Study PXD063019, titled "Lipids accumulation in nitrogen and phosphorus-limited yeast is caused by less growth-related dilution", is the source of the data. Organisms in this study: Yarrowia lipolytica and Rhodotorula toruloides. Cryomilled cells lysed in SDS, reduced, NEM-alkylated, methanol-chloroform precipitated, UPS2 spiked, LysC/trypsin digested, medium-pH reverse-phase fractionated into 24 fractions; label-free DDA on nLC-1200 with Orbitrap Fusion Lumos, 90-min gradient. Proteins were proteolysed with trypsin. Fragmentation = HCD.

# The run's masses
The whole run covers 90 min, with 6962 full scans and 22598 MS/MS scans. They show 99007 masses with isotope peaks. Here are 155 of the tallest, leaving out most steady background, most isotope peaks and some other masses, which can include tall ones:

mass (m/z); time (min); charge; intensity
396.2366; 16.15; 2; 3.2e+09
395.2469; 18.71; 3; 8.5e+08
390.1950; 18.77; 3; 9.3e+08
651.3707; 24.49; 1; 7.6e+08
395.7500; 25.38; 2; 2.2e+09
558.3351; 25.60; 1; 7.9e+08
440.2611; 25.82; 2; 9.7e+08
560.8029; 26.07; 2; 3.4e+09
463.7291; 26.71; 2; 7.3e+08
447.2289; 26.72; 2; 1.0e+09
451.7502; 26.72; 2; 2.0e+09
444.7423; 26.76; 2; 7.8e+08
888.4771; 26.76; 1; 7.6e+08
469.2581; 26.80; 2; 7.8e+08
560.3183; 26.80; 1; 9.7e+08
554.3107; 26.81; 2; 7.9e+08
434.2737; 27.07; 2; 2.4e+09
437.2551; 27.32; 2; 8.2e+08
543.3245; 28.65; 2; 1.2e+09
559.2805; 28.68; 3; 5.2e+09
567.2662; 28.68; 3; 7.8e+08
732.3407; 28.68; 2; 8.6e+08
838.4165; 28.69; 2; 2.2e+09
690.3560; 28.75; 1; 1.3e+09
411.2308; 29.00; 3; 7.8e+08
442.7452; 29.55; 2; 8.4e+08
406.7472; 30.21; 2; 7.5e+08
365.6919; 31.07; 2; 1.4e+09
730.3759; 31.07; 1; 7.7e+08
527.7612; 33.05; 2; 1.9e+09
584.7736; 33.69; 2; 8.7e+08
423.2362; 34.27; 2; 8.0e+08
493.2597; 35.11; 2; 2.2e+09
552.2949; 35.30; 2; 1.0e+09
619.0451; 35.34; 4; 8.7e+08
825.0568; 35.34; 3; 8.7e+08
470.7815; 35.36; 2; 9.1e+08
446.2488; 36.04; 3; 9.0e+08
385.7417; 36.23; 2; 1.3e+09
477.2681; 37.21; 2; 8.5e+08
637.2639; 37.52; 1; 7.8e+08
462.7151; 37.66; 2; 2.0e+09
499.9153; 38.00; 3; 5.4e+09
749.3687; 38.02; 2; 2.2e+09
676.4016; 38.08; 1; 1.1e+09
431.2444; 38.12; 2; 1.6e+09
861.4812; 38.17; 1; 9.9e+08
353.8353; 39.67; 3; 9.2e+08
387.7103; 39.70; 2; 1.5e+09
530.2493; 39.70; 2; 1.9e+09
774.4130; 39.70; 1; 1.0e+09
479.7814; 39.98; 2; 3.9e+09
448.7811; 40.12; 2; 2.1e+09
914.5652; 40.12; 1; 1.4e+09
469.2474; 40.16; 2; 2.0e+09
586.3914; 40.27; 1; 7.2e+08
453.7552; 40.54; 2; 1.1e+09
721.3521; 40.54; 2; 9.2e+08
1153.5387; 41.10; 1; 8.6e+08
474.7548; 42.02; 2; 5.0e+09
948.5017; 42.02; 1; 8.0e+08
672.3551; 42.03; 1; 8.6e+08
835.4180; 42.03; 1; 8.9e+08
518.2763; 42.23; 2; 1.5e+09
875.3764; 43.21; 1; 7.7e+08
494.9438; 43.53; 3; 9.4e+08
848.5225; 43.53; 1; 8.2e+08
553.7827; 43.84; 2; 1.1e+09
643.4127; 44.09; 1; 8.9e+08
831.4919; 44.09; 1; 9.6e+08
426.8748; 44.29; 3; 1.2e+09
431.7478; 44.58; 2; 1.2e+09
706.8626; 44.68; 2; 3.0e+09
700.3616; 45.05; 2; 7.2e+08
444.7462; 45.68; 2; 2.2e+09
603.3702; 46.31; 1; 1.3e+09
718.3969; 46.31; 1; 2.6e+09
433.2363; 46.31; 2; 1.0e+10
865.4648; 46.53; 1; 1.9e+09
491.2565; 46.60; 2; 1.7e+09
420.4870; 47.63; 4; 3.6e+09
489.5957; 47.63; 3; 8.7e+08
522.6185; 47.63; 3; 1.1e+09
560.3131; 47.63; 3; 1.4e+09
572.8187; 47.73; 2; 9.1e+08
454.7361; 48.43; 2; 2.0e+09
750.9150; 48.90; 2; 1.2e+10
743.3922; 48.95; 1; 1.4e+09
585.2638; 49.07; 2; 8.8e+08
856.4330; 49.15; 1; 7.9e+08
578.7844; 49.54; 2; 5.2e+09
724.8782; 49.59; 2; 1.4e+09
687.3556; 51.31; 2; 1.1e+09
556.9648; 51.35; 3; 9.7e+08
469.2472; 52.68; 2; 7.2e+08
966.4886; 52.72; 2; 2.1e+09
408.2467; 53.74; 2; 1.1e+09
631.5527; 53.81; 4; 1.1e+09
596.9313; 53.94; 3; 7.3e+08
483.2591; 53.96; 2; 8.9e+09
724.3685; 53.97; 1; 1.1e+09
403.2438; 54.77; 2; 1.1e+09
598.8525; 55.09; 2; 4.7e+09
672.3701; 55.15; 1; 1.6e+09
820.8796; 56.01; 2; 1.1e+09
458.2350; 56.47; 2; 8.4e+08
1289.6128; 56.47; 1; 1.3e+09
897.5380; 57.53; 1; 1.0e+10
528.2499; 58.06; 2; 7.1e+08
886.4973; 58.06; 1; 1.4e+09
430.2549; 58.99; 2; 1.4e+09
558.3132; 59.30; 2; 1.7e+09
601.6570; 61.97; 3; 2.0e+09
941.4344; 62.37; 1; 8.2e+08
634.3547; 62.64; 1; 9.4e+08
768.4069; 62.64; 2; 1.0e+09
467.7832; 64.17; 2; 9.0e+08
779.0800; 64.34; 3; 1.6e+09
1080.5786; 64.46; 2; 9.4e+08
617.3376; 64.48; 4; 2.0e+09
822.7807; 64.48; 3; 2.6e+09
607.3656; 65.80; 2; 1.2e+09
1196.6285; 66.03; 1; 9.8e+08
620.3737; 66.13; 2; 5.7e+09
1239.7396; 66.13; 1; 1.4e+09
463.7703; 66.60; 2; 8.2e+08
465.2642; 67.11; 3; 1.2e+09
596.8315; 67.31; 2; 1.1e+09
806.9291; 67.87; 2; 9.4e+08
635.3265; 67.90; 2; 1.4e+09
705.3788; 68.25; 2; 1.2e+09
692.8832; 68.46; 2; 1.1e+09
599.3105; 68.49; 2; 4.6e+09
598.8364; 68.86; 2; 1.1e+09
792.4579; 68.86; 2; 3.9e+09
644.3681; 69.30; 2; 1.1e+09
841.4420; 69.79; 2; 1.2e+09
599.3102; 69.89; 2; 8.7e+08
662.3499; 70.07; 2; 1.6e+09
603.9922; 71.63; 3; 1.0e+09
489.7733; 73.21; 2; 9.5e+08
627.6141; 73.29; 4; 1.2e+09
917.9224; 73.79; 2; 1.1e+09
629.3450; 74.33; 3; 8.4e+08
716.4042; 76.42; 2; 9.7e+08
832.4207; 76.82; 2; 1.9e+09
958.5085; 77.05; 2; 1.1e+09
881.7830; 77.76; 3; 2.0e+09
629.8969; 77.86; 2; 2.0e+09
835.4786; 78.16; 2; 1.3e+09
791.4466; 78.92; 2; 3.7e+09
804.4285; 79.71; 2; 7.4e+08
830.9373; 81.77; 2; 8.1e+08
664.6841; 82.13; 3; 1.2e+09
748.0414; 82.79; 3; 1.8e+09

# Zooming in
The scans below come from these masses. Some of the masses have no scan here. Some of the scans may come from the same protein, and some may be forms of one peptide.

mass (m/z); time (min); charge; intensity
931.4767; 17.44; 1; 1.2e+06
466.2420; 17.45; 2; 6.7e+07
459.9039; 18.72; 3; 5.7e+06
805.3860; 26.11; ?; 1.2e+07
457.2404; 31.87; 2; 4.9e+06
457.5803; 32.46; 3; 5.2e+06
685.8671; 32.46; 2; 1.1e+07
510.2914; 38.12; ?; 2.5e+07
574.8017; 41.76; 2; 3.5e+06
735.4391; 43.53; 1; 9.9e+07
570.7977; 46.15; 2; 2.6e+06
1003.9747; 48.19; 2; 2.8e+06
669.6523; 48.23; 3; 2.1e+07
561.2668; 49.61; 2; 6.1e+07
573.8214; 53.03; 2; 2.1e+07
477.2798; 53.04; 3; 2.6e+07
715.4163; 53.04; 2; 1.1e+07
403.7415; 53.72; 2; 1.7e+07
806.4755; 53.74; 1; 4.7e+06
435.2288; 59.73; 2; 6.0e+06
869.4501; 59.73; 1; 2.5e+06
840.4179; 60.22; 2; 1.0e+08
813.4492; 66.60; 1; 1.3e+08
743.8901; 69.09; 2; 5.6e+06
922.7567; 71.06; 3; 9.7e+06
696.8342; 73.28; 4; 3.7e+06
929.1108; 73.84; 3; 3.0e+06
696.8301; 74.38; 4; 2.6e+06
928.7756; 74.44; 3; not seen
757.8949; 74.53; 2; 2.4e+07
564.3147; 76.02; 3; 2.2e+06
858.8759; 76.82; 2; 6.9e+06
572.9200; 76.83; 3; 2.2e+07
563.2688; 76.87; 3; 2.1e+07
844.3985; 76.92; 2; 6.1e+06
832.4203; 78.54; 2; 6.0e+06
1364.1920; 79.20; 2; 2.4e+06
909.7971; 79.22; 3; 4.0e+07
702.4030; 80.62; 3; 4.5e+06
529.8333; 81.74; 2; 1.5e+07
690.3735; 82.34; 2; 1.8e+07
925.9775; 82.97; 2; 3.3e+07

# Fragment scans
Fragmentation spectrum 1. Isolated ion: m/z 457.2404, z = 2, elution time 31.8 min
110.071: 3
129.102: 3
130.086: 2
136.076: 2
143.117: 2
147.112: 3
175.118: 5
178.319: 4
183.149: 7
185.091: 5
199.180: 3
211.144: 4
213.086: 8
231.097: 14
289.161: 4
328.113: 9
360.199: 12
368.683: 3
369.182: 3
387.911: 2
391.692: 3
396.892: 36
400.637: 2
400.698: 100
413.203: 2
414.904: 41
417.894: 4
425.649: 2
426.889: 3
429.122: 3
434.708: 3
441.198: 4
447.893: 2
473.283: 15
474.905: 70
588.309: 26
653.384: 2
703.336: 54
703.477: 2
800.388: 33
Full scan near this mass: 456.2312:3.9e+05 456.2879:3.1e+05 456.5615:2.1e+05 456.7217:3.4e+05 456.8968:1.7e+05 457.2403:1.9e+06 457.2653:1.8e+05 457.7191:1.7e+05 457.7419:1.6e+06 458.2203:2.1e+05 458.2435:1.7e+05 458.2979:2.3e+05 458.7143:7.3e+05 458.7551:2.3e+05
Assignments: 175.118 y1 | 289.161 y2 | 360.199 y3 | 473.283 y4 | 588.309 y5 | 703.336 y6 | 800.388 y7 | 400.698 y7++ | 211.144 b2 | 441.198 b4 | 391.692 y7-H2O++ | 183.149 a2 | 413.203 a4 | 185.091 internal PD-CO | 213.086 internal PD | 328.113 internal PDD
Call: LPDDIANR
Confidence in the match: secure

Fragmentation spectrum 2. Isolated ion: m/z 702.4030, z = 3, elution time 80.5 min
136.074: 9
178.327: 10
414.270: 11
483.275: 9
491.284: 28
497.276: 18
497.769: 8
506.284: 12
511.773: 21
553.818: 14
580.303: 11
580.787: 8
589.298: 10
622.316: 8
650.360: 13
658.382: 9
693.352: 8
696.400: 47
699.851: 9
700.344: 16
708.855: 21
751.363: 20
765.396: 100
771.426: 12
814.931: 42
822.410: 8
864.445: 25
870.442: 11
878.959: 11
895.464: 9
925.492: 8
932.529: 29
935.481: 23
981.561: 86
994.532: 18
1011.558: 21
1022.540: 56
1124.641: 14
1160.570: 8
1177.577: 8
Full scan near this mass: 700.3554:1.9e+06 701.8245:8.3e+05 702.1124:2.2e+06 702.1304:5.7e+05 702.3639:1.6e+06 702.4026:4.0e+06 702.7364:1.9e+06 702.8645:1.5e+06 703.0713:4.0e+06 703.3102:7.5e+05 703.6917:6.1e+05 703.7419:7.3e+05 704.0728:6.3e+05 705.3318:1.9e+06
Assignments: 414.270 y4 | 771.426 y7 | 981.561 y9 | 491.284 y9++ | 932.529 y17++ | 1011.558 b9 | 506.284 b9++ | 1124.641 b10 | 895.464 b8-NH3 | 994.532 b9-NH3 | 497.276 b9-H2O++ | 497.769 b9-NH3++ | 553.818 b10-H2O++ | 696.400 prec-H2O+++
Call: QLTGLRENVIPLIEDGPLK
Confidence in the match: probable
Likely co-fragmented peptide: LEHIEELANQVIQEHPPEQWIPR [z=4] - 622.316 b5 | 751.363 b6 | 864.445 b7 | 925.492 y7 | 935.481 b8 | 1022.540 y8 | 1177.577 b10

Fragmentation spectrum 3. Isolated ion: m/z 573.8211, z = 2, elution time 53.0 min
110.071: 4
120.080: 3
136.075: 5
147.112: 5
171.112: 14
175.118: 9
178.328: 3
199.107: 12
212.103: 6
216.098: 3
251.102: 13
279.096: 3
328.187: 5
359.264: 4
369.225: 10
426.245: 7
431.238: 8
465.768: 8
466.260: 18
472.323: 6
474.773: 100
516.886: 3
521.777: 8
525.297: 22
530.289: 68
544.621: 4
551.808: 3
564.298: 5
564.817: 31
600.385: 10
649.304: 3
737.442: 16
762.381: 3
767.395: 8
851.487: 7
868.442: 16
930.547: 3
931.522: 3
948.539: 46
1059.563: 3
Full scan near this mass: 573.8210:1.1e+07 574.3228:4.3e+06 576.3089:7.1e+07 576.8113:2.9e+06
Assignments: 175.118 y1 | 472.323 y4 | 600.385 y5 | 737.442 y6 | 369.225 y6++ | 851.487 y7 | 426.245 y7++ | 948.539 y8 | 474.773 y8++ | 525.297 y9++ | 199.107 b2 | 931.522 y8-NH3 | 466.260 y8-NH3++ | 171.112 a2 | 564.817 prec-H2O++ | 212.103 internal PN | 110.071 H immonium
Call: PTPNHQALIR
Confidence in the match: secure

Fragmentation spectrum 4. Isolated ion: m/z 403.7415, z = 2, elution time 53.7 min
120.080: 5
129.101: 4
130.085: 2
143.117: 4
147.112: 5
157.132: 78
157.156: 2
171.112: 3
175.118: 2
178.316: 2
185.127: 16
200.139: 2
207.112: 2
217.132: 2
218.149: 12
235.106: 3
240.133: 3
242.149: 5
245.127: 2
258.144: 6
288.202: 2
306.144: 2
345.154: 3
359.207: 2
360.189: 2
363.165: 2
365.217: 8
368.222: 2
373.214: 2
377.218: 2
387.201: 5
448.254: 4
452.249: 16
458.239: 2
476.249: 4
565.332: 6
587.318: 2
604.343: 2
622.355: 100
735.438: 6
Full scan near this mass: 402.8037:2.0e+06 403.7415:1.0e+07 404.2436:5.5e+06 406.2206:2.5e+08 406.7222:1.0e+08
Assignments: 147.112 y1 | 218.149 y2 | 365.217 y3 | 452.249 y4 | 565.332 y5 | 622.355 y6 | 735.438 y7 | 368.222 y7++ | 185.127 b2 | 242.149 b3 | 129.101 y1-H2O | 130.085 y1-NH3 | 200.139 y2-H2O | 604.343 y6-H2O | 157.132 a2 | 143.117 internal LG-CO | 171.112 internal LG | 207.112 internal SF-CO | 235.106 internal SF | 240.133 internal GLS-H2O | 258.144 internal GLS | 306.144 internal SFA | 120.080 F immonium
Call: ALGLSFAK
Confidence in the match: secure

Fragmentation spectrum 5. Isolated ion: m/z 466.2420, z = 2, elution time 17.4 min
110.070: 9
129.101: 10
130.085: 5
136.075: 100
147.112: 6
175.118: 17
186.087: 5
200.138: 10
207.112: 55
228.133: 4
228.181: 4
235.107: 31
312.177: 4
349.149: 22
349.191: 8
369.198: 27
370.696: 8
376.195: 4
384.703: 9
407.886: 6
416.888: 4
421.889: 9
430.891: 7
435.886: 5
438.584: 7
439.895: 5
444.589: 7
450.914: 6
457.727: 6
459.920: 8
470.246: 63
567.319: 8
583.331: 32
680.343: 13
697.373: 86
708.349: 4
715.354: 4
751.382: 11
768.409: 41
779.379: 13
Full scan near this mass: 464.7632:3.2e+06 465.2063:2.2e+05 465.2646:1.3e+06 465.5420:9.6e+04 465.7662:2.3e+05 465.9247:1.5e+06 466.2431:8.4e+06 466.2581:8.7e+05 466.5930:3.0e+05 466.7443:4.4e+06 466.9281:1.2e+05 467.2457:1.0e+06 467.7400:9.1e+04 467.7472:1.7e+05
Assignments: 175.118 y1 | 312.177 y2 | 369.198 y3 | 470.246 y4 | 583.331 y5 | 697.373 y6 | 349.191 y6++ | 768.409 y7 | 384.703 y7++ | 235.107 b2 | 349.149 b3 | 680.343 y6-NH3 | 751.382 y7-NH3 | 376.195 y7-NH3++ | 207.112 a2 | 457.727 prec-NH3++ | 186.087 internal AN | 200.138 internal NL-CO | 228.133 internal NL | 110.070 H immonium | 136.075 Y immonium
Call: YANLTGHR
Confidence in the match: secure

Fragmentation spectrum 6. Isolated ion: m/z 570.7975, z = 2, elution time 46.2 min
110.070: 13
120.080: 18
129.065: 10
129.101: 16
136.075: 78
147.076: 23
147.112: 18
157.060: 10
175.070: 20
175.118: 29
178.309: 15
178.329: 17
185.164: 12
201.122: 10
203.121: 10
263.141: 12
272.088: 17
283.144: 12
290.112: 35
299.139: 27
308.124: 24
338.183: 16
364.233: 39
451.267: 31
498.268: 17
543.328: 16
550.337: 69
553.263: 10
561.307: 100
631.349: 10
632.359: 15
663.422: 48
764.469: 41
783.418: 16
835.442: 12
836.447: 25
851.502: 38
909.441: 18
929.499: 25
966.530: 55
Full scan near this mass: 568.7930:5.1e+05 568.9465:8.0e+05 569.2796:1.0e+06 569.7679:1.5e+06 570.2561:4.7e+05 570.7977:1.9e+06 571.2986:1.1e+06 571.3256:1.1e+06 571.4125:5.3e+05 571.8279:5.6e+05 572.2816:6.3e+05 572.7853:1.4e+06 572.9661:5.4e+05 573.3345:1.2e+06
Assignments: 175.118 y1 | 338.183 y2 | 451.267 y3 | 550.337 y4 | 663.422 y5 | 764.469 y6 | 851.502 y7 | 966.530 y8 | 175.070 b2 | 157.060 b2-H2O | 272.088 b3-H2O | 147.076 a2 | 136.075 Y immonium
Call: SSDSTIVLYR
Confidence in the match: secure

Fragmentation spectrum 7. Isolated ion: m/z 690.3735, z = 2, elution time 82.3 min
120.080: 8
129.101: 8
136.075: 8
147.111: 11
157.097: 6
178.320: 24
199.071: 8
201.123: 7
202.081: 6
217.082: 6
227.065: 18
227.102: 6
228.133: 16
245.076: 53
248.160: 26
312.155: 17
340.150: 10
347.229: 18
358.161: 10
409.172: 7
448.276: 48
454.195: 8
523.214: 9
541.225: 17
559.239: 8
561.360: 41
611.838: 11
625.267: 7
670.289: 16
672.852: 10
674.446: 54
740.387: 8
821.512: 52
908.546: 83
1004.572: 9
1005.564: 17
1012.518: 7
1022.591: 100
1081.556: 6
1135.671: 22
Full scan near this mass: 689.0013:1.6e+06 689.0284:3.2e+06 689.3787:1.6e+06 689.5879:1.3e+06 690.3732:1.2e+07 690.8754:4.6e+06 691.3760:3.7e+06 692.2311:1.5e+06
Assignments: 147.111 y1 | 248.160 y2 | 347.229 y3 | 448.276 y4 | 561.360 y5 | 674.446 y6 | 821.512 y7 | 908.546 y8 | 1022.591 y9 | 1135.671 y10 | 245.076 b2 | 358.161 b3 | 559.239 b5 | 129.101 y1-H2O | 1004.572 y9-H2O | 1005.564 y9-NH3 | 227.065 b2-H2O | 340.150 b3-H2O | 454.195 b4-H2O | 541.225 b5-H2O | 217.082 a2 | 201.123 internal TV | 202.081 internal NS | 228.133 internal IN | 120.080 F immonium
Call: EDINSFLLTVTK
Confidence in the match: secure

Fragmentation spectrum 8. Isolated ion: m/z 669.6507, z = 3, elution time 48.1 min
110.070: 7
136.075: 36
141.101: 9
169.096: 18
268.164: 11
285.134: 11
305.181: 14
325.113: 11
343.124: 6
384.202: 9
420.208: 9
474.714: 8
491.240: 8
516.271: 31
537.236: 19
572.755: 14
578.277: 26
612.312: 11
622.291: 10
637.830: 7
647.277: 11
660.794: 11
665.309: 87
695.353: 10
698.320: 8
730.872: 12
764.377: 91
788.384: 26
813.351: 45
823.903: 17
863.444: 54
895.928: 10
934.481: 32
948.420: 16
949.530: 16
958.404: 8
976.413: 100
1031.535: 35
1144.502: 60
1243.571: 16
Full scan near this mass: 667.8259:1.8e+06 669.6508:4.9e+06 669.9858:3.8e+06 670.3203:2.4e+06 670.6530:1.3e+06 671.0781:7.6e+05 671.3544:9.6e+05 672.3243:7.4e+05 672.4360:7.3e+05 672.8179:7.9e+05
Assignments: 305.181 y3 | 420.208 y4 | 491.240 y5 | 578.277 y6 | 665.309 y7 | 764.377 y8 | 863.444 y9 | 934.481 y10 | 1031.535 y11 | 516.271 y11++ | 285.134 b2 | 384.202 b3 | 698.320 b6 | 813.351 b7 | 976.413 b8 | 537.236 b9++ | 1144.502 b10 | 572.755 b10++ | 1243.571 b11 | 622.291 b11++ | 958.404 b8-H2O | 948.420 a8 | 141.101 internal PA-CO | 169.096 internal PA | 268.164 internal PAV | 110.070 H immonium | 136.075 Y immonium
Call: FHVQGEDYPAVVSSADGTK
Confidence in the match: secure

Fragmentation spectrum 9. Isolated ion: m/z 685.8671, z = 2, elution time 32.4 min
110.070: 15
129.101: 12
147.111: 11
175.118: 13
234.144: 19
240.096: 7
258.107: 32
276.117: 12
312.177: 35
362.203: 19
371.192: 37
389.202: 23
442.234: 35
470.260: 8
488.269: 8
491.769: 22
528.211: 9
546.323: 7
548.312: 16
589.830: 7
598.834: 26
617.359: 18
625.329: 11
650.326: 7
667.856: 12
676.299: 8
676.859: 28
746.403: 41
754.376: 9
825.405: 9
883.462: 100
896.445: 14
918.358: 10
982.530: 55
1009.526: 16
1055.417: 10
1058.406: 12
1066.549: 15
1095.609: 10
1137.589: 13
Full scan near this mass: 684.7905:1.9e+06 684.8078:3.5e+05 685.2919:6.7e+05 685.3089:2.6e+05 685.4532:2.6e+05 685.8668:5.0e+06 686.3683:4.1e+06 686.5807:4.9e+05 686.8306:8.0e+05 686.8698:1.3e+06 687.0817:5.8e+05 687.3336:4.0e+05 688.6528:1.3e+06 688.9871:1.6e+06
Assignments: 147.111 y1 | 234.144 y2 | 362.203 y4 | 546.323 y6 | 617.359 y7 | 746.403 y8 | 883.462 y9 | 442.234 y9++ | 982.530 y10 | 491.769 y10++ | 1095.609 y11 | 548.312 y11++ | 598.834 y12++ | 276.117 b3 | 389.202 b4 | 488.269 b5 | 625.329 b6 | 754.376 b7 | 825.405 b8 | 896.445 b9 | 1009.526 b10 | 1066.549 b11 | 1137.589 b12 | 129.101 y1-H2O | 589.830 y12-H2O++ | 258.107 b3-H2O | 371.192 b4-H2O | 470.260 b5-H2O | 676.859 prec-H2O++ | 110.070 H immonium
Call: SSTIVHEAALGASK
Confidence in the match: secure

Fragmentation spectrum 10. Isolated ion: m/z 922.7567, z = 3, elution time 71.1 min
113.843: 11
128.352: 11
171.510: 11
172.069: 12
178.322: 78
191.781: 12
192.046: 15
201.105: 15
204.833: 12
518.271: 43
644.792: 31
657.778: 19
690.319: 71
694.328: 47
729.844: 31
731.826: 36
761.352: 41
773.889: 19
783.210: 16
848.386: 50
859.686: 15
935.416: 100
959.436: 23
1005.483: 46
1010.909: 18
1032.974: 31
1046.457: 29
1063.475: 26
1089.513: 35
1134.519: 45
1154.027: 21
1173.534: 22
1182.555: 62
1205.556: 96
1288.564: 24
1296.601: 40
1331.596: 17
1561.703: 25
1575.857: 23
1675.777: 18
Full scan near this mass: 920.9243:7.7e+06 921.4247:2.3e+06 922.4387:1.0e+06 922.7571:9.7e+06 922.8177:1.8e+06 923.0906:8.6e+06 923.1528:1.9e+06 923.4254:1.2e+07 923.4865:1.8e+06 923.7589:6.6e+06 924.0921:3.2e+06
Assignments: 518.271 y4 | 690.319 y6 | 761.352 y7 | 848.386 y8 | 935.416 y9 | 1063.475 y10 | 1134.519 y11 | 1205.556 y12 | 959.436 y18++ | 1032.974 y19++ | 1089.513 y20++ | 1154.027 y21++ | 1182.555 y22++ | 1296.601 y24++ | 1005.483 b9 | 1331.596 b12 | 731.826 b13++ | 1561.703 b14 | 1046.457 y10-NH3 | 1173.534 y22-H2O++
Call: SSPMGELFRPDNMVAAQSSAGN(deam)NWAK
Confidence in the match: probable

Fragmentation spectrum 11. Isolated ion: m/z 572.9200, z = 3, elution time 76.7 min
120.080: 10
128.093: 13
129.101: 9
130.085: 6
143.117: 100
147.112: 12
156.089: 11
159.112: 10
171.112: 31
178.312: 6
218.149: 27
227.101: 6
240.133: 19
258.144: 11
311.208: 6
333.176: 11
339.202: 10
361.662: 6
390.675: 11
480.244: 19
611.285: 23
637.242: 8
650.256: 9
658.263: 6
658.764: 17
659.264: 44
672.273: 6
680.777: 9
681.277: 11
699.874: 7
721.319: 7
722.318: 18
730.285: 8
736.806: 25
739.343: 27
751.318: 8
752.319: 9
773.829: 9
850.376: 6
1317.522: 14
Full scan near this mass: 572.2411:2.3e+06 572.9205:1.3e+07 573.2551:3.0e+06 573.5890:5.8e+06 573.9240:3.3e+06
Assignments: 147.112 y1 | 218.149 y2 | 333.176 y3 | 480.244 y4 | 611.285 y5 | 739.343 y6 | 680.777 y11++ | 773.829 y13++ | 171.112 b2 | 258.144 b3 | 129.101 y1-H2O | 130.085 y1-NH3 | 722.318 y6-NH3 | 361.662 y6-NH3++ | 850.376 y7-NH3 | 240.133 b3-H2O | 339.202 b4-H2O | 143.117 a2 | 120.080 F immonium | 681.277 y11++ isotope
Call: AVSVPELTQQMFDAK and an iron(III) ion in place of three protons (+52.911 Da), position not fixed by the fragments
Confidence in the match: probable

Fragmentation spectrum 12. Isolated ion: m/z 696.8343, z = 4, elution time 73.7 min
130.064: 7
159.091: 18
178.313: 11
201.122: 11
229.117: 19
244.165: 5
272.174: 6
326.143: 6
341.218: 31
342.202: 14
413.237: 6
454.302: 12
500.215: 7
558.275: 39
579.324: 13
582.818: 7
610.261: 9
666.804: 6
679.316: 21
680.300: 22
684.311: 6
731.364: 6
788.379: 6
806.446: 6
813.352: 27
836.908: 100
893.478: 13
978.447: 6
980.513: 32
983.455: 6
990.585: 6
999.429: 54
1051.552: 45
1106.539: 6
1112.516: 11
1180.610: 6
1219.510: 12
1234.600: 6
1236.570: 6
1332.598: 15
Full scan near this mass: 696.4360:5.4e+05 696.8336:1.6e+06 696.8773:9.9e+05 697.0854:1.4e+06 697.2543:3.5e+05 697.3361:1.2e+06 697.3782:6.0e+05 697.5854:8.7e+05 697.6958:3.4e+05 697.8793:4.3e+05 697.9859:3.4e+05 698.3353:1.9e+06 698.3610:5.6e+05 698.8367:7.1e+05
Assignments: 244.165 y2 | 341.218 y3 | 454.302 y4 | 1106.539 y9 | 731.364 y12++ | 788.379 y13++ | 836.908 y14++ | 558.275 y14+++ | 684.311 b6 | 813.352 b7 | 999.429 b8 | 500.215 b8++ | 1112.516 b9 | 201.122 internal VE-CO | 229.117 internal VE | 326.143 internal PNN | 159.091 W immonium
Call: NADHFVEWIPNNIQTAHC(nem)DIPPK
Confidence in the match: secure

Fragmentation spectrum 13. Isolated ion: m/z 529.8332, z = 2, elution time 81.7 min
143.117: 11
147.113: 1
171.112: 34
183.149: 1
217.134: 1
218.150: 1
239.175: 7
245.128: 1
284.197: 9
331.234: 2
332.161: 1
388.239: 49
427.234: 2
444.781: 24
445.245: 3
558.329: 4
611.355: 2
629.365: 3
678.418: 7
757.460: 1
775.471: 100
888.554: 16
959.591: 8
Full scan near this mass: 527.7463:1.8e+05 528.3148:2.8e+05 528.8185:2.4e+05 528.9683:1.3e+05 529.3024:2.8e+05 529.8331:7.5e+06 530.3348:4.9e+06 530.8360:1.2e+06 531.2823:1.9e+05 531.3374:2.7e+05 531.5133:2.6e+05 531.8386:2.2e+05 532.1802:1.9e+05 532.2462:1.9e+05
Assignments: 147.113 y1 | 218.150 y2 | 331.234 y3 | 678.418 y6 | 775.471 y7 | 388.239 y7++ | 888.554 y8 | 444.781 y8++ | 959.591 y9 | 171.112 b2 | 284.197 b3 | 757.460 y7-H2O | 143.117 a2 | 217.134 internal PF-CO | 245.128 internal PF | 332.161 internal PFS | 445.245 internal LPFS | 558.329 internal PFSII | 629.365 internal PFSIIA
Call: VALPFSIIAK
Confidence in the match: secure

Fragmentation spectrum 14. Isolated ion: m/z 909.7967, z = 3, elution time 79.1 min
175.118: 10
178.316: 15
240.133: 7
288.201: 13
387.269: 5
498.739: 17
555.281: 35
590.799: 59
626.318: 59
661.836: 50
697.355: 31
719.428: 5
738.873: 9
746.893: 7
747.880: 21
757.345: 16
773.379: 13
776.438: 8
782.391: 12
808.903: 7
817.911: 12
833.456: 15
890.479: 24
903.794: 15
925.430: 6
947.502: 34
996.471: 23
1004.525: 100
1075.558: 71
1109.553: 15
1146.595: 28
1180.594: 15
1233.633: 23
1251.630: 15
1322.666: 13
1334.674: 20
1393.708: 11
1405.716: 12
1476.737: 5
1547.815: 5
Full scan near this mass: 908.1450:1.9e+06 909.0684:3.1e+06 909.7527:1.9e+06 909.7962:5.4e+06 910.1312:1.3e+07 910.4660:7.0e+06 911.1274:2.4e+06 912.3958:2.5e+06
Assignments: 175.118 y1 | 288.201 y2 | 387.269 y3 | 776.438 y7 | 833.456 y8 | 890.479 y9 | 947.502 y10 | 1004.525 y11 | 1075.558 y12 | 1146.595 y13 | 1233.633 y14 | 1334.674 y15 | 1405.716 y16 | 1476.737 y17 | 738.873 y17++ | 757.345 b7 | 925.430 b9 | 996.471 b10 | 498.739 b10++ | 1109.553 b11 | 555.281 b11++ | 1180.594 b12 | 590.799 b12++ | 1251.630 b13 | 626.318 b13++ | 1322.666 b14 | 661.836 b14++ | 1393.708 b15 | 697.355 b15++ | 747.880 b16++ | 782.391 b17-H2O++ | 817.911 b18-H2O++ | 903.794 prec-H2O+++ | 240.133 internal PAA
Call: ARGEEVDPAALAAAATSAAGGGGGGQFVLR
Confidence in the match: secure

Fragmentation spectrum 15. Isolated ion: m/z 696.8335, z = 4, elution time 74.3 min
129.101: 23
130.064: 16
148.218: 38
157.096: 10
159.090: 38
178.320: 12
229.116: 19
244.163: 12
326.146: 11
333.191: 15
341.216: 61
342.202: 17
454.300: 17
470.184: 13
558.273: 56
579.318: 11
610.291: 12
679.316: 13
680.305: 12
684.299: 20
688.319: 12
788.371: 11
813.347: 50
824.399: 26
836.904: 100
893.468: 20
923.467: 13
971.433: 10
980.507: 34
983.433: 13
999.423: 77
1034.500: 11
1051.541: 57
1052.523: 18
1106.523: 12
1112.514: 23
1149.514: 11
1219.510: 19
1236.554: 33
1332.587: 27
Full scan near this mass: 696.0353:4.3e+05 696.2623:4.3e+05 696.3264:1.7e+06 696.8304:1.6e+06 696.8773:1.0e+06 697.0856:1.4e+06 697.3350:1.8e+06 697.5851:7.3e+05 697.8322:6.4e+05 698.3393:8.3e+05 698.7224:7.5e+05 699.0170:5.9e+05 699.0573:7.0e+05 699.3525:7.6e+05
Same precursor as scan 12. The peaks in common include that scan's b9, y2, y3, y4, y9, y13++, y14++ and y14+++.
Assignments: 244.163 y2 | 341.216 y3 | 454.300 y4 | 1106.523 y9 | 788.371 y13++ | 836.904 y14++ | 558.273 y14+++ | 684.299 b6 | 813.347 b7 | 999.423 b8 | 1112.514 b9 | 129.101 y1-H2O | 971.433 a8 | 229.116 internal VE | 326.146 internal PNN | 159.090 W immonium
Call: NADHFVEWIPNNIQTAHC(nem)DIPPK
Confidence in the match: probable

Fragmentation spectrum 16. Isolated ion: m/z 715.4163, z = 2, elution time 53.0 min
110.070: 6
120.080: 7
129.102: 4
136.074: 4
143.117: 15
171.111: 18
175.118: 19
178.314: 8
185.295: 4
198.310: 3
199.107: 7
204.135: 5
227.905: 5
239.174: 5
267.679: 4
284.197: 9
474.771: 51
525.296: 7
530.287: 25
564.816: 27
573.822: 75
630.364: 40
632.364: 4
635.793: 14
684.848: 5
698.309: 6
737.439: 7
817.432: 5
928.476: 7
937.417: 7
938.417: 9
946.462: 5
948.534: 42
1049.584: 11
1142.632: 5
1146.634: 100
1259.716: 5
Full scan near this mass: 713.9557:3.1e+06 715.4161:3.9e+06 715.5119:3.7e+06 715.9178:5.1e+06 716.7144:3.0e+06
Compared with scan 3, the neutral mass is about 283.19 Da heavier. The two peak together, so the shorter may have broken off the longer in the ion source. The peaks in common include that scan's y1, y6, y8, y8++ and y9++.
Assignments: 175.118 y1 | 737.439 y6 | 948.534 y8 | 474.771 y8++ | 1049.584 y9 | 525.296 y9++ | 1146.634 y10 | 573.822 y10++ | 1259.716 y11 | 630.364 y11++ | 171.111 b2 | 284.197 b3 | 1142.632 b11 | 564.816 y10-H2O++ | 143.117 a2 | 199.107 internal PT | 110.070 H immonium
Call: GILPTPNHQALIR
Confidence in the match: secure

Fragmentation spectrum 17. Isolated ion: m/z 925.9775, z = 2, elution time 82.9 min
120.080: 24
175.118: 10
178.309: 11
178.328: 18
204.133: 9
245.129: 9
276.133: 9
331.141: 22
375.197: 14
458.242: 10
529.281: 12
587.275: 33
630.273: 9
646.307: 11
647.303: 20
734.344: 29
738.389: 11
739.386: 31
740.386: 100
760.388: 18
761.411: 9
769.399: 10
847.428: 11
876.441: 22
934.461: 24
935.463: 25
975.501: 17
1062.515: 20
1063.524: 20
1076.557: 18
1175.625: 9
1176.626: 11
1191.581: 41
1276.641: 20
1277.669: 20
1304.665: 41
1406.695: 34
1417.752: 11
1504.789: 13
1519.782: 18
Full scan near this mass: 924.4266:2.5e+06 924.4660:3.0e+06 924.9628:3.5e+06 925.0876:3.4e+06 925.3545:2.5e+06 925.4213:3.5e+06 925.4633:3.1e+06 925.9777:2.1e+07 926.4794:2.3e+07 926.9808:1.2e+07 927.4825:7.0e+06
Assignments: 204.133 y2 | 761.411 y7 | 1076.557 y10 | 1191.581 y11 | 1304.665 y12 | 1417.752 y13 | 1504.789 y14 | 276.133 b3 | 876.441 b9 | 975.501 b10 | 1406.695 b14 | 529.281 b6-H2O | 120.080 F immonium
Call: GAFASLLDTVDSQTLQGK
Confidence in the match: secure

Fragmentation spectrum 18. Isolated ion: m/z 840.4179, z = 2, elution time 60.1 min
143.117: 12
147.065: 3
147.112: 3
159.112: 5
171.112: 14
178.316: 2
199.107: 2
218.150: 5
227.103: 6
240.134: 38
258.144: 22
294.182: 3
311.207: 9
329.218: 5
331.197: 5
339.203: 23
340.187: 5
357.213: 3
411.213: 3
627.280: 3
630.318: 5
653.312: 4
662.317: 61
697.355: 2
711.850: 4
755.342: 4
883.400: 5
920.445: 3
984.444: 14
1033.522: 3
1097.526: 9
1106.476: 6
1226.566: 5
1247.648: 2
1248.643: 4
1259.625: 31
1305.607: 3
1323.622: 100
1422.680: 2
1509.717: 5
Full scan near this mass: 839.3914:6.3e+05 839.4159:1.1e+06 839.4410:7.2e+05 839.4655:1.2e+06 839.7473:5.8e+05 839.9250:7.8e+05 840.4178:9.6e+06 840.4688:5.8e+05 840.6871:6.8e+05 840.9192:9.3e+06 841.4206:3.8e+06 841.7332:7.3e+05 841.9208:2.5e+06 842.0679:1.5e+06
Against scan 11, the neutral mass is about 36.92 Da lighter. The peaks in common include scan 11's b2, b3, y1 and y2. Moved by the same mass, divided by the ion's charge: that scan's y11++ to 662.317.
Assignments: 147.112 y1 | 218.150 y2 | 627.280 y5 | 755.342 y6 | 883.400 y7 | 984.444 y8 | 1097.526 y9 | 1226.566 y10 | 1323.622 y11 | 662.317 y11++ | 1422.680 y12 | 711.850 y12++ | 1509.717 y13 | 171.112 b2 | 258.144 b3 | 357.213 b4 | 920.445 y8-CH4SO | 1259.625 y11-CH4SO | 1305.607 y11-H2O | 630.318 y11-CH4SO++ | 653.312 y11-H2O++ | 240.134 b3-H2O | 339.203 b4-H2O | 143.117 a2 | 329.218 a4 | 199.107 internal PE-CO | 227.103 internal PE | 340.187 internal PEL | 697.355 internal PELTQQ
Call: AVSVPELTQQM(ox)FDAK
Confidence in the match: secure

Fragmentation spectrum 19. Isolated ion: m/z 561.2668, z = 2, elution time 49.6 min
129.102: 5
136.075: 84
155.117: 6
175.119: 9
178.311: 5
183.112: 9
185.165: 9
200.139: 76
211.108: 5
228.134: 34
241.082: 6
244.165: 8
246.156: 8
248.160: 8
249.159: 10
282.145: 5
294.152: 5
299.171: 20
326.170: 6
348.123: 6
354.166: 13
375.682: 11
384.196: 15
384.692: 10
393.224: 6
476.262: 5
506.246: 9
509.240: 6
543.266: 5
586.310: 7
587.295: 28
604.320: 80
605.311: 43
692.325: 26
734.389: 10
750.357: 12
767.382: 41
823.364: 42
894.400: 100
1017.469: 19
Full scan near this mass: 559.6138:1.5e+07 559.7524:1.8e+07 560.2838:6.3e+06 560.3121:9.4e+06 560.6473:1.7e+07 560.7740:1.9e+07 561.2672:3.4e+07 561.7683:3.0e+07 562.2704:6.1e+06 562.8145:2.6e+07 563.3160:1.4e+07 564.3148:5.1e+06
Assignments: 248.160 y2 | 506.246 y4 | 692.325 y5 | 823.364 y6 | 894.400 y7 | 228.134 b2 | 299.171 b3 | 129.102 y1-H2O | 211.108 b2-NH3 | 282.145 b3-NH3 | 200.139 a2
Call: NLAMWEETK
Confidence in the match: probable

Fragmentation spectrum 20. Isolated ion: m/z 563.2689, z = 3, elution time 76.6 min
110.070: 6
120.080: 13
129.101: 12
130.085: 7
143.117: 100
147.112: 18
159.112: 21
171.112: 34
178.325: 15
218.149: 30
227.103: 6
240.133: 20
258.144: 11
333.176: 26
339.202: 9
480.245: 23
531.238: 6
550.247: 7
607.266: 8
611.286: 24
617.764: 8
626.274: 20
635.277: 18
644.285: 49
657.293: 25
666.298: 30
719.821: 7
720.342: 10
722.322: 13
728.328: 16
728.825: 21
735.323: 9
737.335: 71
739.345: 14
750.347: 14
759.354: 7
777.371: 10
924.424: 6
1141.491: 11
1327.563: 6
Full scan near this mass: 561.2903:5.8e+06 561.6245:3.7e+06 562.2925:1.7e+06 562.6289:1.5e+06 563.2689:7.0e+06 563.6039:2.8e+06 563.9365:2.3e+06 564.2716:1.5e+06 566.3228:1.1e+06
Against scan 18, the neutral mass is about 7.96 Da heavier. Recurring here: that scan's b2, b3, y1 and y2. Moved by the same mass, divided by the ion's charge: scan 18's y11++ to 666.298.
Assignments: 147.112 y1 | 218.149 y2 | 333.176 y3 | 480.245 y4 | 611.286 y5 | 739.345 y6 | 617.764 y10++ | 666.298 y11++ | 759.354 y13++ | 171.112 b2 | 258.144 b3 | 607.266 b6 | 720.342 b7 | 129.101 y1-H2O | 130.085 y1-NH3 | 722.322 y6-NH3 | 657.293 y11-H2O++ | 750.347 y13-H2O++ | 240.133 b3-H2O | 339.202 b4-H2O | 143.117 a2 | 120.080 F immonium
Call: AVSVPELTQQMFDAK, carrying an aluminium ion in place of three protons (+23.958 Da) at an undetermined site
Confidence in the match: probable

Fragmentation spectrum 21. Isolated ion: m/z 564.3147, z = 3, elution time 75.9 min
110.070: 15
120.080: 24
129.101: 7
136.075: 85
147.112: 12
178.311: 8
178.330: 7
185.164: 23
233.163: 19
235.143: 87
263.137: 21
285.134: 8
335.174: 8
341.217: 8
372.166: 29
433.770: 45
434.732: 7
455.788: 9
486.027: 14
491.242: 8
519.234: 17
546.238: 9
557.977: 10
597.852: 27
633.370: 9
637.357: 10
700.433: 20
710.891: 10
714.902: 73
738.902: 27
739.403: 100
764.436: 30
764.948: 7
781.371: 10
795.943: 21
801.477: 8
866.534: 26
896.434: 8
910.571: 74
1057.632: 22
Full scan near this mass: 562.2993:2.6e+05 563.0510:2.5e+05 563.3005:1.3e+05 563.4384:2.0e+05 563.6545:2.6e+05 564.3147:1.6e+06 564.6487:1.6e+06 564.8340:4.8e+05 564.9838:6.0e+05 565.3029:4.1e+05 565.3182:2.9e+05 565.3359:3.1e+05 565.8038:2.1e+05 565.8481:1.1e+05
Assignments: 147.112 y1 | 700.433 y6 | 910.571 y8 | 455.788 y8++ | 1057.632 y9 | 597.852 y10++ | 633.370 y11++ | 714.902 y12++ | 764.436 y13++ | 263.137 b2 | 781.371 b6 | 129.101 y1-H2O | 235.143 a2 | 285.134 internal HF | 341.217 internal NLI | 372.166 internal YAH | 519.234 internal YAHF | 110.070 H immonium | 120.080 F immonium | 136.075 Y immonium
Call: YVYAHFPINVNLIK
Confidence in the match: secure

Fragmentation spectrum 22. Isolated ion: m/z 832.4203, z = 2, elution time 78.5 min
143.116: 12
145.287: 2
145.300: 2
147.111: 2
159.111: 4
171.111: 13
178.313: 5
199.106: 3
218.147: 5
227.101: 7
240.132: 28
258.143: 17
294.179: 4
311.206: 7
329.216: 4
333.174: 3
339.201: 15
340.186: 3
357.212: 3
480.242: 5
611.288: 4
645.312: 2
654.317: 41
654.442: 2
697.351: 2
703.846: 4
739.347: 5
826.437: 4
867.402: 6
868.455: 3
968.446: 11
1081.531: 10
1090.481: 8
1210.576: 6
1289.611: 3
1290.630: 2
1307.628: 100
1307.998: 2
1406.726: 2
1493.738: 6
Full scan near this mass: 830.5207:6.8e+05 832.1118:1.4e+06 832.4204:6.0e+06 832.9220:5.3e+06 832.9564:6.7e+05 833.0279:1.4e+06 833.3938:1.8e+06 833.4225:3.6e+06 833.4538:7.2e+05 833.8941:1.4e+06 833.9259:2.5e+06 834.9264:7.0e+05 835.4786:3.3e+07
Against scan 18, the neutral mass is about 16.00 Da lighter. Recurring here: scan 18's b2, b3, b4, y1 and y2. Shifted by that mass: that scan's y5 to 611.288, y6 to 739.347, y7 to 867.402, y8 to 968.446, y9 to 1081.531.
Assignments: 147.111 y1 | 218.147 y2 | 333.174 y3 | 480.242 y4 | 611.288 y5 | 739.347 y6 | 867.402 y7 | 968.446 y8 | 1081.531 y9 | 1210.576 y10 | 1307.628 y11 | 654.317 y11++ | 1406.726 y12 | 703.846 y12++ | 1493.738 y13 | 171.111 b2 | 258.143 b3 | 357.212 b4 | 1289.611 y11-H2O | 645.312 y11-H2O++ | 240.132 b3-H2O | 339.201 b4-H2O | 143.116 a2 | 329.216 a4 | 199.106 internal PE-CO | 227.101 internal PE | 340.186 internal PEL | 697.351 internal PELTQQ
Call: AVSVPELTQQMFDAK
Confidence in the match: secure

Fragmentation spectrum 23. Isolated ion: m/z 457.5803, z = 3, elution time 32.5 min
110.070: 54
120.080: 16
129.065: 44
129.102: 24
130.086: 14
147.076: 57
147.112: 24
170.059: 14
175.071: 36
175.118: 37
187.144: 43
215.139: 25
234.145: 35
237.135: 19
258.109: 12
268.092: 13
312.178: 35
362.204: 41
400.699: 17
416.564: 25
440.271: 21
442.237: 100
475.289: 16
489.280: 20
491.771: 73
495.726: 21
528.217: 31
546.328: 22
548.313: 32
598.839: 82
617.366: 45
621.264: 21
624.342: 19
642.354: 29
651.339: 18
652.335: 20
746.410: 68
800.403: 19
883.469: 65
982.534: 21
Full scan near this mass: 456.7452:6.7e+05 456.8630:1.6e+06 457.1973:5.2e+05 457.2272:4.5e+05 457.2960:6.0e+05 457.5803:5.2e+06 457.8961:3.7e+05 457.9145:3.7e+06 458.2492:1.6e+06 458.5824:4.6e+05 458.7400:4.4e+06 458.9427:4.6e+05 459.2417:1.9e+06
The same neutral mass as scan 9, at another charge and at about the same time. Shared peaks include that scan's y7, y8, y9, y9++, y10, y10++, y11++ and y12++.
Assignments: 147.112 y1 | 234.145 y2 | 362.204 y4 | 475.289 y5 | 546.328 y6 | 617.366 y7 | 746.410 y8 | 883.469 y9 | 442.237 y9++ | 982.534 y10 | 491.771 y10++ | 548.313 y11++ | 598.839 y12++ | 642.354 y13++ | 175.071 b2 | 129.102 y1-H2O | 130.086 y1-NH3 | 258.109 b3-H2O | 147.076 a2 | 129.065 internal GA | 187.144 internal TI-CO | 215.139 internal TI | 237.135 internal VH | 110.070 H immonium
Call: SSTIVHEAALGASK
Confidence in the match: secure

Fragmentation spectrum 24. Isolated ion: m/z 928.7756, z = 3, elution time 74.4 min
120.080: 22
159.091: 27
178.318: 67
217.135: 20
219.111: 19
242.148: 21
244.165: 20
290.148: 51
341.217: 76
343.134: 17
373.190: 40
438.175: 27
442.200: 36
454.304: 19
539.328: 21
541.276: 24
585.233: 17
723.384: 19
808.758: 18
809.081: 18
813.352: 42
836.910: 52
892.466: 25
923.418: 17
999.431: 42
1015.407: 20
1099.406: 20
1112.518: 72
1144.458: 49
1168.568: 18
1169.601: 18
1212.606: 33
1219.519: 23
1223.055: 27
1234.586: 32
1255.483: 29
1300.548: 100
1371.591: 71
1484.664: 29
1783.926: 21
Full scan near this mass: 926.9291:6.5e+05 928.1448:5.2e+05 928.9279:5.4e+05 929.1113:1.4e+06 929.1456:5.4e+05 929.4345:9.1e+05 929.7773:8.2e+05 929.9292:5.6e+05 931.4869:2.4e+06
The same neutral mass as scan 15, at another charge and at about the same time. Shared peaks include that scan's b7, b8, b9, y2, y3, y4 and y14++.
Assignments: 244.165 y2 | 341.217 y3 | 454.304 y4 | 1234.586 y10 | 836.910 y14++ | 438.175 b4 | 585.233 b5 | 813.352 b7 | 999.431 b8 | 1112.518 b9 | 120.080 F immonium | 159.091 W immonium
Call: NADHFVEWIPNNIQTAHC(nem)DIPPK
Confidence in the match: probable

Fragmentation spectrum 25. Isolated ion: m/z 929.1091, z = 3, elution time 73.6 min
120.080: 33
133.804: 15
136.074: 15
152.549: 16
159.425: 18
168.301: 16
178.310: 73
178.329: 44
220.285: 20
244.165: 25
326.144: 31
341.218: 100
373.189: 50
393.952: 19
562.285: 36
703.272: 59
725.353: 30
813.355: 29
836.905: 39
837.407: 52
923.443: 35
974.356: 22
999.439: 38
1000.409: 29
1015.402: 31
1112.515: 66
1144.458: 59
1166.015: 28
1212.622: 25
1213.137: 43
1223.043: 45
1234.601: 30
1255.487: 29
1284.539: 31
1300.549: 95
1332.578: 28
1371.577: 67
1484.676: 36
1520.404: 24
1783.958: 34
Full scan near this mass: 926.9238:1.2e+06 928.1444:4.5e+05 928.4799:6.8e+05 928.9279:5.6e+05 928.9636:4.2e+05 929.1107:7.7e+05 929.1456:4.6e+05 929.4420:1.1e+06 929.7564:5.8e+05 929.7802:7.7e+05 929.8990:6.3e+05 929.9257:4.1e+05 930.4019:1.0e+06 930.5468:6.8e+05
Assignments: 244.165 y2 | 341.218 y3 | 1234.601 y10 | 836.905 y14++ | 813.355 b7 | 999.439 b8 | 1112.515 b9 | 1166.015 b19++ | 326.144 internal PNN | 120.080 F immonium | 837.407 y14++ isotope
Call: NADHFVEWIPNNIQTAHC(nem)DIPPK picked at isotope +1
Confidence in the match: probable

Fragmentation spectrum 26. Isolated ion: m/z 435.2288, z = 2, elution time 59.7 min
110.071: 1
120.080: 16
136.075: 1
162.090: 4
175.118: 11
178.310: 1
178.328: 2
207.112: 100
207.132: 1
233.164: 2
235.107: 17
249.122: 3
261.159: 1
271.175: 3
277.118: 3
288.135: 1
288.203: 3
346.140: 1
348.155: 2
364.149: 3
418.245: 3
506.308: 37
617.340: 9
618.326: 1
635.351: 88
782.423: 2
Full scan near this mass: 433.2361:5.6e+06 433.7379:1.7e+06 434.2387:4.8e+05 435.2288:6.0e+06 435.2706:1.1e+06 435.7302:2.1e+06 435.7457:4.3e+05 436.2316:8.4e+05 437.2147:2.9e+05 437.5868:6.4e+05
Assignments: 175.118 y1 | 288.203 y2 | 506.308 y4 | 635.351 y5 | 782.423 y6 | 235.107 b2 | 364.149 b3 | 271.175 y2-NH3 | 418.245 y3-NH3 | 617.340 y5-H2O | 618.326 y5-NH3 | 346.140 b3-H2O | 207.112 a2 | 233.164 internal FL-CO | 249.122 internal FE-CO | 261.159 internal FL | 277.118 internal FE | 348.155 internal FEA | 120.080 F immonium
Call: SFEAFLR
Confidence in the match: secure

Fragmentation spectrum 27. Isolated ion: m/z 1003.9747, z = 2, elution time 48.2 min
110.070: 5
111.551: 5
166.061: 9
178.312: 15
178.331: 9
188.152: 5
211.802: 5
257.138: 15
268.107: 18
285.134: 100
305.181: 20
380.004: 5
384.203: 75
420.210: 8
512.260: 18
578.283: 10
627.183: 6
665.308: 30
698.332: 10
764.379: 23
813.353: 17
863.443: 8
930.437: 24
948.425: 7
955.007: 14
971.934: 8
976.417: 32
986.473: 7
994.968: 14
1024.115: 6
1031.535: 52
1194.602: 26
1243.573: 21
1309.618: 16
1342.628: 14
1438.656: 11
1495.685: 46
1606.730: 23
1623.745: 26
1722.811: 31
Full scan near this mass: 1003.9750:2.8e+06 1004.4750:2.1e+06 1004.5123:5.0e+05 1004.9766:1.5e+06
Same neutral mass as scan 8, in a different charge state and at about the same time. The peaks in common include that scan's b11, y3, y4, y6, y7, y8, y9 and y11.
Assignments: 305.181 y3 | 420.210 y4 | 578.283 y6 | 665.308 y7 | 764.379 y8 | 863.443 y9 | 1031.535 y11 | 1194.602 y12 | 1309.618 y13 | 1438.656 y14 | 1495.685 y15 | 1623.745 y16 | 1722.811 y17 | 930.437 y18++ | 285.134 b2 | 384.203 b3 | 512.260 b4 | 698.332 b6 | 813.353 b7 | 976.417 b8 | 1243.573 b11 | 1342.628 b12 | 1606.730 y16-NH3 | 257.138 a2 | 948.425 a8 | 994.968 prec-H2O++ | 110.070 H immonium
Call: FHVQGEDYPAVVSSADGTK
Confidence in the match: secure

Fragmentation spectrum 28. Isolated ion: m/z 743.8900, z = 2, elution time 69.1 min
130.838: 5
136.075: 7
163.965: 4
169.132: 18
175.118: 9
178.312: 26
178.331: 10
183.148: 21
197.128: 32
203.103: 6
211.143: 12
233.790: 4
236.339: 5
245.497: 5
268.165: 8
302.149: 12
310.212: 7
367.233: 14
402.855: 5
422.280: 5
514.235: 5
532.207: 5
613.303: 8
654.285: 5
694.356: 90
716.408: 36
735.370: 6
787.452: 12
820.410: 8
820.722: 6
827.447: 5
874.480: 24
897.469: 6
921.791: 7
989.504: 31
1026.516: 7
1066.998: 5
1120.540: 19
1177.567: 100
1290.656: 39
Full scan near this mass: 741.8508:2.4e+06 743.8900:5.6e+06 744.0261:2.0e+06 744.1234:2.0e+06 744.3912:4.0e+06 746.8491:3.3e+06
Assignments: 175.118 y1 | 716.408 y6 | 787.452 y7 | 874.480 y8 | 989.504 y9 | 1120.540 y10 | 1177.567 y11 | 1290.656 y12 | 694.356 y13++ | 197.128 b2 | 310.212 b3 | 367.233 b4 | 613.303 b6 | 169.132 a2 | 735.370 prec-NH3++ | 183.148 internal PI-CO | 211.143 internal PI | 268.165 internal PIG | 514.235 internal PIGMD
Call: VPIGMDSAPVMTLR
Confidence in the match: secure

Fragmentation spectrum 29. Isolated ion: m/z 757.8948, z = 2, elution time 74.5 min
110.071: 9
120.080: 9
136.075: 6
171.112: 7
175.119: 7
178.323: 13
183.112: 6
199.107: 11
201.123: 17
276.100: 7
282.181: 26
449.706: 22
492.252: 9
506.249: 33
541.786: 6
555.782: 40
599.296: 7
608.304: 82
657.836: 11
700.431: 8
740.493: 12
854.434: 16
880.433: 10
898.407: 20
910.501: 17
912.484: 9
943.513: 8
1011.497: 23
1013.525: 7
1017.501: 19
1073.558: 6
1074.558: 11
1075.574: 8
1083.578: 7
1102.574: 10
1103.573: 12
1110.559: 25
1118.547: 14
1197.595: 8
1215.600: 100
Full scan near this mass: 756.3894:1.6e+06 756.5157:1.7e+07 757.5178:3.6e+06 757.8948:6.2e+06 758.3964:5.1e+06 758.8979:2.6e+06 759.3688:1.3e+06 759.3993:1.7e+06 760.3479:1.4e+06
Assignments: 854.434 y8 | 1017.501 y9 | 1118.547 y10 | 1215.600 y11 | 608.304 y11++ | 657.836 y12++ | 201.123 b2 | 1197.595 b11 | 599.296 b11++ | 183.112 b2-H2O | 282.181 b3-H2O | 171.112 internal PT-CO | 199.107 internal PT | 110.071 H immonium | 136.075 Y immonium
Call: LSVPTYGDLNHLVS
Confidence in the match: probable

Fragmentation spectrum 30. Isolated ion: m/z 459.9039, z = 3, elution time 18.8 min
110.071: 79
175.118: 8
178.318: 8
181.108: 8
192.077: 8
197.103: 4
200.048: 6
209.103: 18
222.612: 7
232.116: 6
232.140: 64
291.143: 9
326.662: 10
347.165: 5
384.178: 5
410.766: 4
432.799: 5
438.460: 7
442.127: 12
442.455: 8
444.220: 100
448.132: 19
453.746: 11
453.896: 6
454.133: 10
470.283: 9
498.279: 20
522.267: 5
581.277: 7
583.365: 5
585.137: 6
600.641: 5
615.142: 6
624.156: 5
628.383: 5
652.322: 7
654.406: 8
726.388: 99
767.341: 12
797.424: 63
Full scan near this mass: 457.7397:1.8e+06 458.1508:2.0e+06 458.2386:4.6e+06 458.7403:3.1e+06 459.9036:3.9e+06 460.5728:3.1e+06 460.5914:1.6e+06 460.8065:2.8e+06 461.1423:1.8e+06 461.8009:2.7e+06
Assignments: 175.118 y1 | 232.140 y2 | 347.165 y3 | 444.220 y4 | 222.612 y4++ | 581.277 y5 | 291.143 y5++ | 652.322 y6 | 326.662 y6++ | 767.341 y7 | 384.178 y7++ | 498.279 b5 | 726.388 b7 | 797.424 b8 | 197.103 b2-NH3 | 470.283 a5 | 453.896 prec-H2O+++ | 181.108 internal AH-CO | 209.103 internal AH | 110.071 H immonium
Call: GRVNAIDAHPDGR
Confidence in the match: secure

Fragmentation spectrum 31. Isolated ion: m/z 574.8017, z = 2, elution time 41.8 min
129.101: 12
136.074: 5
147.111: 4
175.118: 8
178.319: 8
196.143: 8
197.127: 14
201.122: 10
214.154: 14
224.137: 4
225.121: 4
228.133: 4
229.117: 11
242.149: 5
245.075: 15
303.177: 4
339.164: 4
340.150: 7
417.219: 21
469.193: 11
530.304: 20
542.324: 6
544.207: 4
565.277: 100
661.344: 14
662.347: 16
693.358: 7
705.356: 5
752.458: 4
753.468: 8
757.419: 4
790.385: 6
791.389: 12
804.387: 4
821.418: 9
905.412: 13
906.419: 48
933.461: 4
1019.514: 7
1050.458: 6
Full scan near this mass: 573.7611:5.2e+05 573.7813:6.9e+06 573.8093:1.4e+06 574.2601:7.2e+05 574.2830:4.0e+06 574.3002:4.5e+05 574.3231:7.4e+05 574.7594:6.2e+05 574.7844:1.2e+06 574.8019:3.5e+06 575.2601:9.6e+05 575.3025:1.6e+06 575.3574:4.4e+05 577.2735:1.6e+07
Assignments: 147.111 y1 | 693.358 y7 | 821.418 y8 | 229.117 b2 | 129.101 y1-H2O | 757.419 y8-CH4SO | 804.387 y8-NH3 | 201.122 a2
Call: DLVQATVAGM(ox)K
Confidence in the match: probable
Likely co-fragmented peptide: QLDEMLNQR [z=2] - 175.118 y1 | 242.149 b2 | 303.177 y2 | 417.219 y3 | 530.304 y4 | 661.344 y5 | 790.385 y6 | 905.412 y7

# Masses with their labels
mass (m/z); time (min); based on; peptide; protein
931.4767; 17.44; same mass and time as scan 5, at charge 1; YANLTGHR; Complex III subunit 7 (A0A2T0A7X4)
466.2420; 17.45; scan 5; YANLTGHR; Complex III subunit 7 (A0A2T0A7X4)
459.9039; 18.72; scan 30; GRVNAIDAHPDGR; FGENESH: predicted gene_2.592 protein (A0A0K3CA84)
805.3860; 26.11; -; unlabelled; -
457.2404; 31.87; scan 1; LPDDIANR; uracil phosphoribosyltransferase (A0A511KDC1)
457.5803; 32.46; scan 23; SSTIVHEAALGASK; Thioredoxin-like fold domain-containing protein (A0A0K3C742)
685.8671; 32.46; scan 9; SSTIVHEAALGASK; Thioredoxin-like fold domain-containing protein (A0A0K3C742)
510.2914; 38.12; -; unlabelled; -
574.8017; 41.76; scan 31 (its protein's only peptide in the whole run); DLVQATVAGM(ox)K; Ribosome biogenesis protein RLP24 (A0A061APT7) (rests on one peptide)
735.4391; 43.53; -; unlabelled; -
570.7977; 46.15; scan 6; SSDSTIVLYR; FGENESH: predicted gene_2.592 protein (A0A0K3CA84)
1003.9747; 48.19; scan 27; FHVQGEDYPAVVSSADGTK; Pyridoxal phosphate-dependent transferase (A0A0K3CPL2)
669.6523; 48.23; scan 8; FHVQGEDYPAVVSSADGTK; Pyridoxal phosphate-dependent transferase (A0A0K3CPL2)
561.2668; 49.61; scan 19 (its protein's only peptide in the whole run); NLAMWEETK; PX domain-containing protein (A0A2T0AJP6) (rests on one peptide)
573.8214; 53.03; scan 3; PTPNHQALIR; BY PROTMAP: gi|472587362|gb|EMS24861.1| cellular morphogenesis-related protein [Rhodosporidium toruloides NP11] gi|647401291|emb|CDR47422.1| RHTO0S14e03532g1_1 [Rhodosporidium toruloides] (A0A0K3CAP3)
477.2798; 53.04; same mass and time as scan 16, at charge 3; GILPTPNHQALIR; BY PROTMAP: gi|472587362|gb|EMS24861.1| cellular morphogenesis-related protein [Rhodosporidium toruloides NP11] gi|647401291|emb|CDR47422.1| RHTO0S14e03532g1_1 [Rhodosporidium toruloides] (A0A0K3CAP3)
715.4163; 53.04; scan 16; GILPTPNHQALIR; BY PROTMAP: gi|472587362|gb|EMS24861.1| cellular morphogenesis-related protein [Rhodosporidium toruloides NP11] gi|647401291|emb|CDR47422.1| RHTO0S14e03532g1_1 [Rhodosporidium toruloides] (A0A0K3CAP3)
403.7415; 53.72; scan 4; ALGLSFAK; Complex III subunit 7 (A0A2T0A7X4)
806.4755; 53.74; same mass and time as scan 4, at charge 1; ALGLSFAK; Complex III subunit 7 (A0A2T0A7X4)
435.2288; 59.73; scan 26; SFEAFLR; Pyridoxal phosphate-dependent transferase (A0A0K3CPL2)
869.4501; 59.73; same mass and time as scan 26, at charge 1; SFEAFLR; Pyridoxal phosphate-dependent transferase (A0A0K3CPL2)
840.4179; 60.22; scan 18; AVSVPELTQQM(ox)FDAK; Tubulin beta chain (A0A061BKD4)
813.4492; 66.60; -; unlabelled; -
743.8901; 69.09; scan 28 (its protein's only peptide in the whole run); VPIGMDSAPVMTLR; RHTO0S04e01310g1_1 (A0A061ANC5) (rests on one peptide)
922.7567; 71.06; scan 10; SSPMGELFRPDNMVAAQSSAGN(deam)NWAK; Tubulin beta chain (A0A061BKD4)
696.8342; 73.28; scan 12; NADHFVEWIPNNIQTAHC(nem)DIPPK; a variant or close relative of Tubulin beta chain (A0A061BKD4)
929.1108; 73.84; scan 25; NADHFVEWIPNNIQTAHC(nem)DIPPK picked at isotope +1; a variant or close relative of Tubulin beta chain (A0A061BKD4)
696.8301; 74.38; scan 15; NADHFVEWIPNNIQTAHC(nem)DIPPK; a variant or close relative of Tubulin beta chain (A0A061BKD4)
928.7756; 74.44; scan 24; NADHFVEWIPNNIQTAHC(nem)DIPPK; a variant or close relative of Tubulin beta chain (A0A061BKD4)
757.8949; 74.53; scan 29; LSVPTYGDLNHLVS; Tubulin beta chain (A0A061BKD4)
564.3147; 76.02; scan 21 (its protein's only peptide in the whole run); YVYAHFPINVNLIK; 60S ribosomal protein L9 (A0A1D8NKG1) (rests on one peptide)
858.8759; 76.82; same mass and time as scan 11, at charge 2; AVSVPELTQQMFDAK with an iron(III) ion in place of three protons (+52.911 Da) (unlocalised); Tubulin beta chain (A0A061BKD4)
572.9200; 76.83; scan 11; AVSVPELTQQMFDAK, carrying an iron(III) ion in place of three protons (+52.911 Da) at an undetermined site; Tubulin beta chain (A0A061BKD4)
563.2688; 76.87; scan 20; AVSVPELTQQMFDAK with an aluminium ion in place of three protons (+23.958 Da) (unlocalised); Tubulin beta chain (A0A061BKD4)
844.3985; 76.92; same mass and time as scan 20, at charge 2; AVSVPELTQQMFDAK with an aluminium ion in place of three protons (+23.958 Da) (unlocalised); Tubulin beta chain (A0A061BKD4)
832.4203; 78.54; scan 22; AVSVPELTQQMFDAK; Tubulin beta chain (A0A061BKD4)
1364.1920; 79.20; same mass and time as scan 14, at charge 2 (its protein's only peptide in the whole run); ARGEEVDPAALAAAATSAAGGGGGGQFVLR; Signal recognition particle subunit SRP14 (A0A0K3C4R3) (rests on one peptide)
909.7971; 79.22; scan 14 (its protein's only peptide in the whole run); ARGEEVDPAALAAAATSAAGGGGGGQFVLR; Signal recognition particle subunit SRP14 (A0A0K3C4R3) (rests on one peptide)
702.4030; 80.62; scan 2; QLTGLRENVIPLIEDGPLK; Thioredoxin-like fold domain-containing protein (A0A0K3C742)
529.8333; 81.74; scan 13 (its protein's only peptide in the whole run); VALPFSIIAK; BY PROTMAP: gi|472582869|gb|EMS20540.1| 26S proteasome regulatory subunit N9 [Rhodosporidium toruloides NP11] gi|647402130|emb|CDR48438.1| RHTO0S17e03620g1_1 [Rhodosporidium toruloides] (A0A0K3CPD0) (rests on one peptide)
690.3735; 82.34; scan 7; EDINSFLLTVTK; asparagine--tRNA ligase (A0A0K3C8H1)
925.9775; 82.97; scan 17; GAFASLLDTVDSQTLQGK; asparagine--tRNA ligase (A0A0K3C8H1)

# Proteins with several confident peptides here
- Scans 2, 9 and 23: 2 peptides of Thioredoxin-like fold domain-containing protein (FGENESH: predicted gene_2.544, A0A0K3C742). These scans cover residues 36-54 and 71-84 of its 218 residues.
- Scans 3 and 16: 2 peptides of BY PROTMAP: gi|472587362|gb|EMS24861.1| cellular morphogenesis-related protein [Rhodosporidium toruloides NP11] gi|647401291|emb|CDR47422.1| RHTO0S14e03532g1_1 [Rhodosporidium toruloides] (FGENESH: predicted gene_2.645, A0A0K3CAP3). These scans cover residues 2-14 of its 1095 residues.
- Scans 4 and 5: 2 peptides of Complex III subunit 7 (AAT19DRAFT_15681, A0A2T0A7X4). These scans cover residues 3-10 and 29-36 of its 123 residues.
- Scans 6 and 30: 2 peptides of FGENESH: predicted gene_2.592 protein (FGENESH: predicted gene_2.592, A0A0K3CA84). These scans cover residues 179-188 and 203-215 of its 502 residues.
- Scans 7 and 17: 2 peptides of asparagine--tRNA ligase (FGENESH: predicted gene_2.193, A0A0K3C8H1). These scans cover residues 643-654 and 927-944 of its 1058 residues.
- Scans 8, 26 and 27: 2 peptides of Pyridoxal phosphate-dependent transferase (FGENESH: predicted gene_15.60, A0A0K3CPL2). These scans cover residues 43-61 and 136-142 of its 655 residues.
- Scans 10, 11, 12, 15, 18, 20, 22, 24, 25 and 29: 4 peptides of Tubulin beta chain (RHTO0S_14e04038g, A0A061BKD4) or of its close relatives.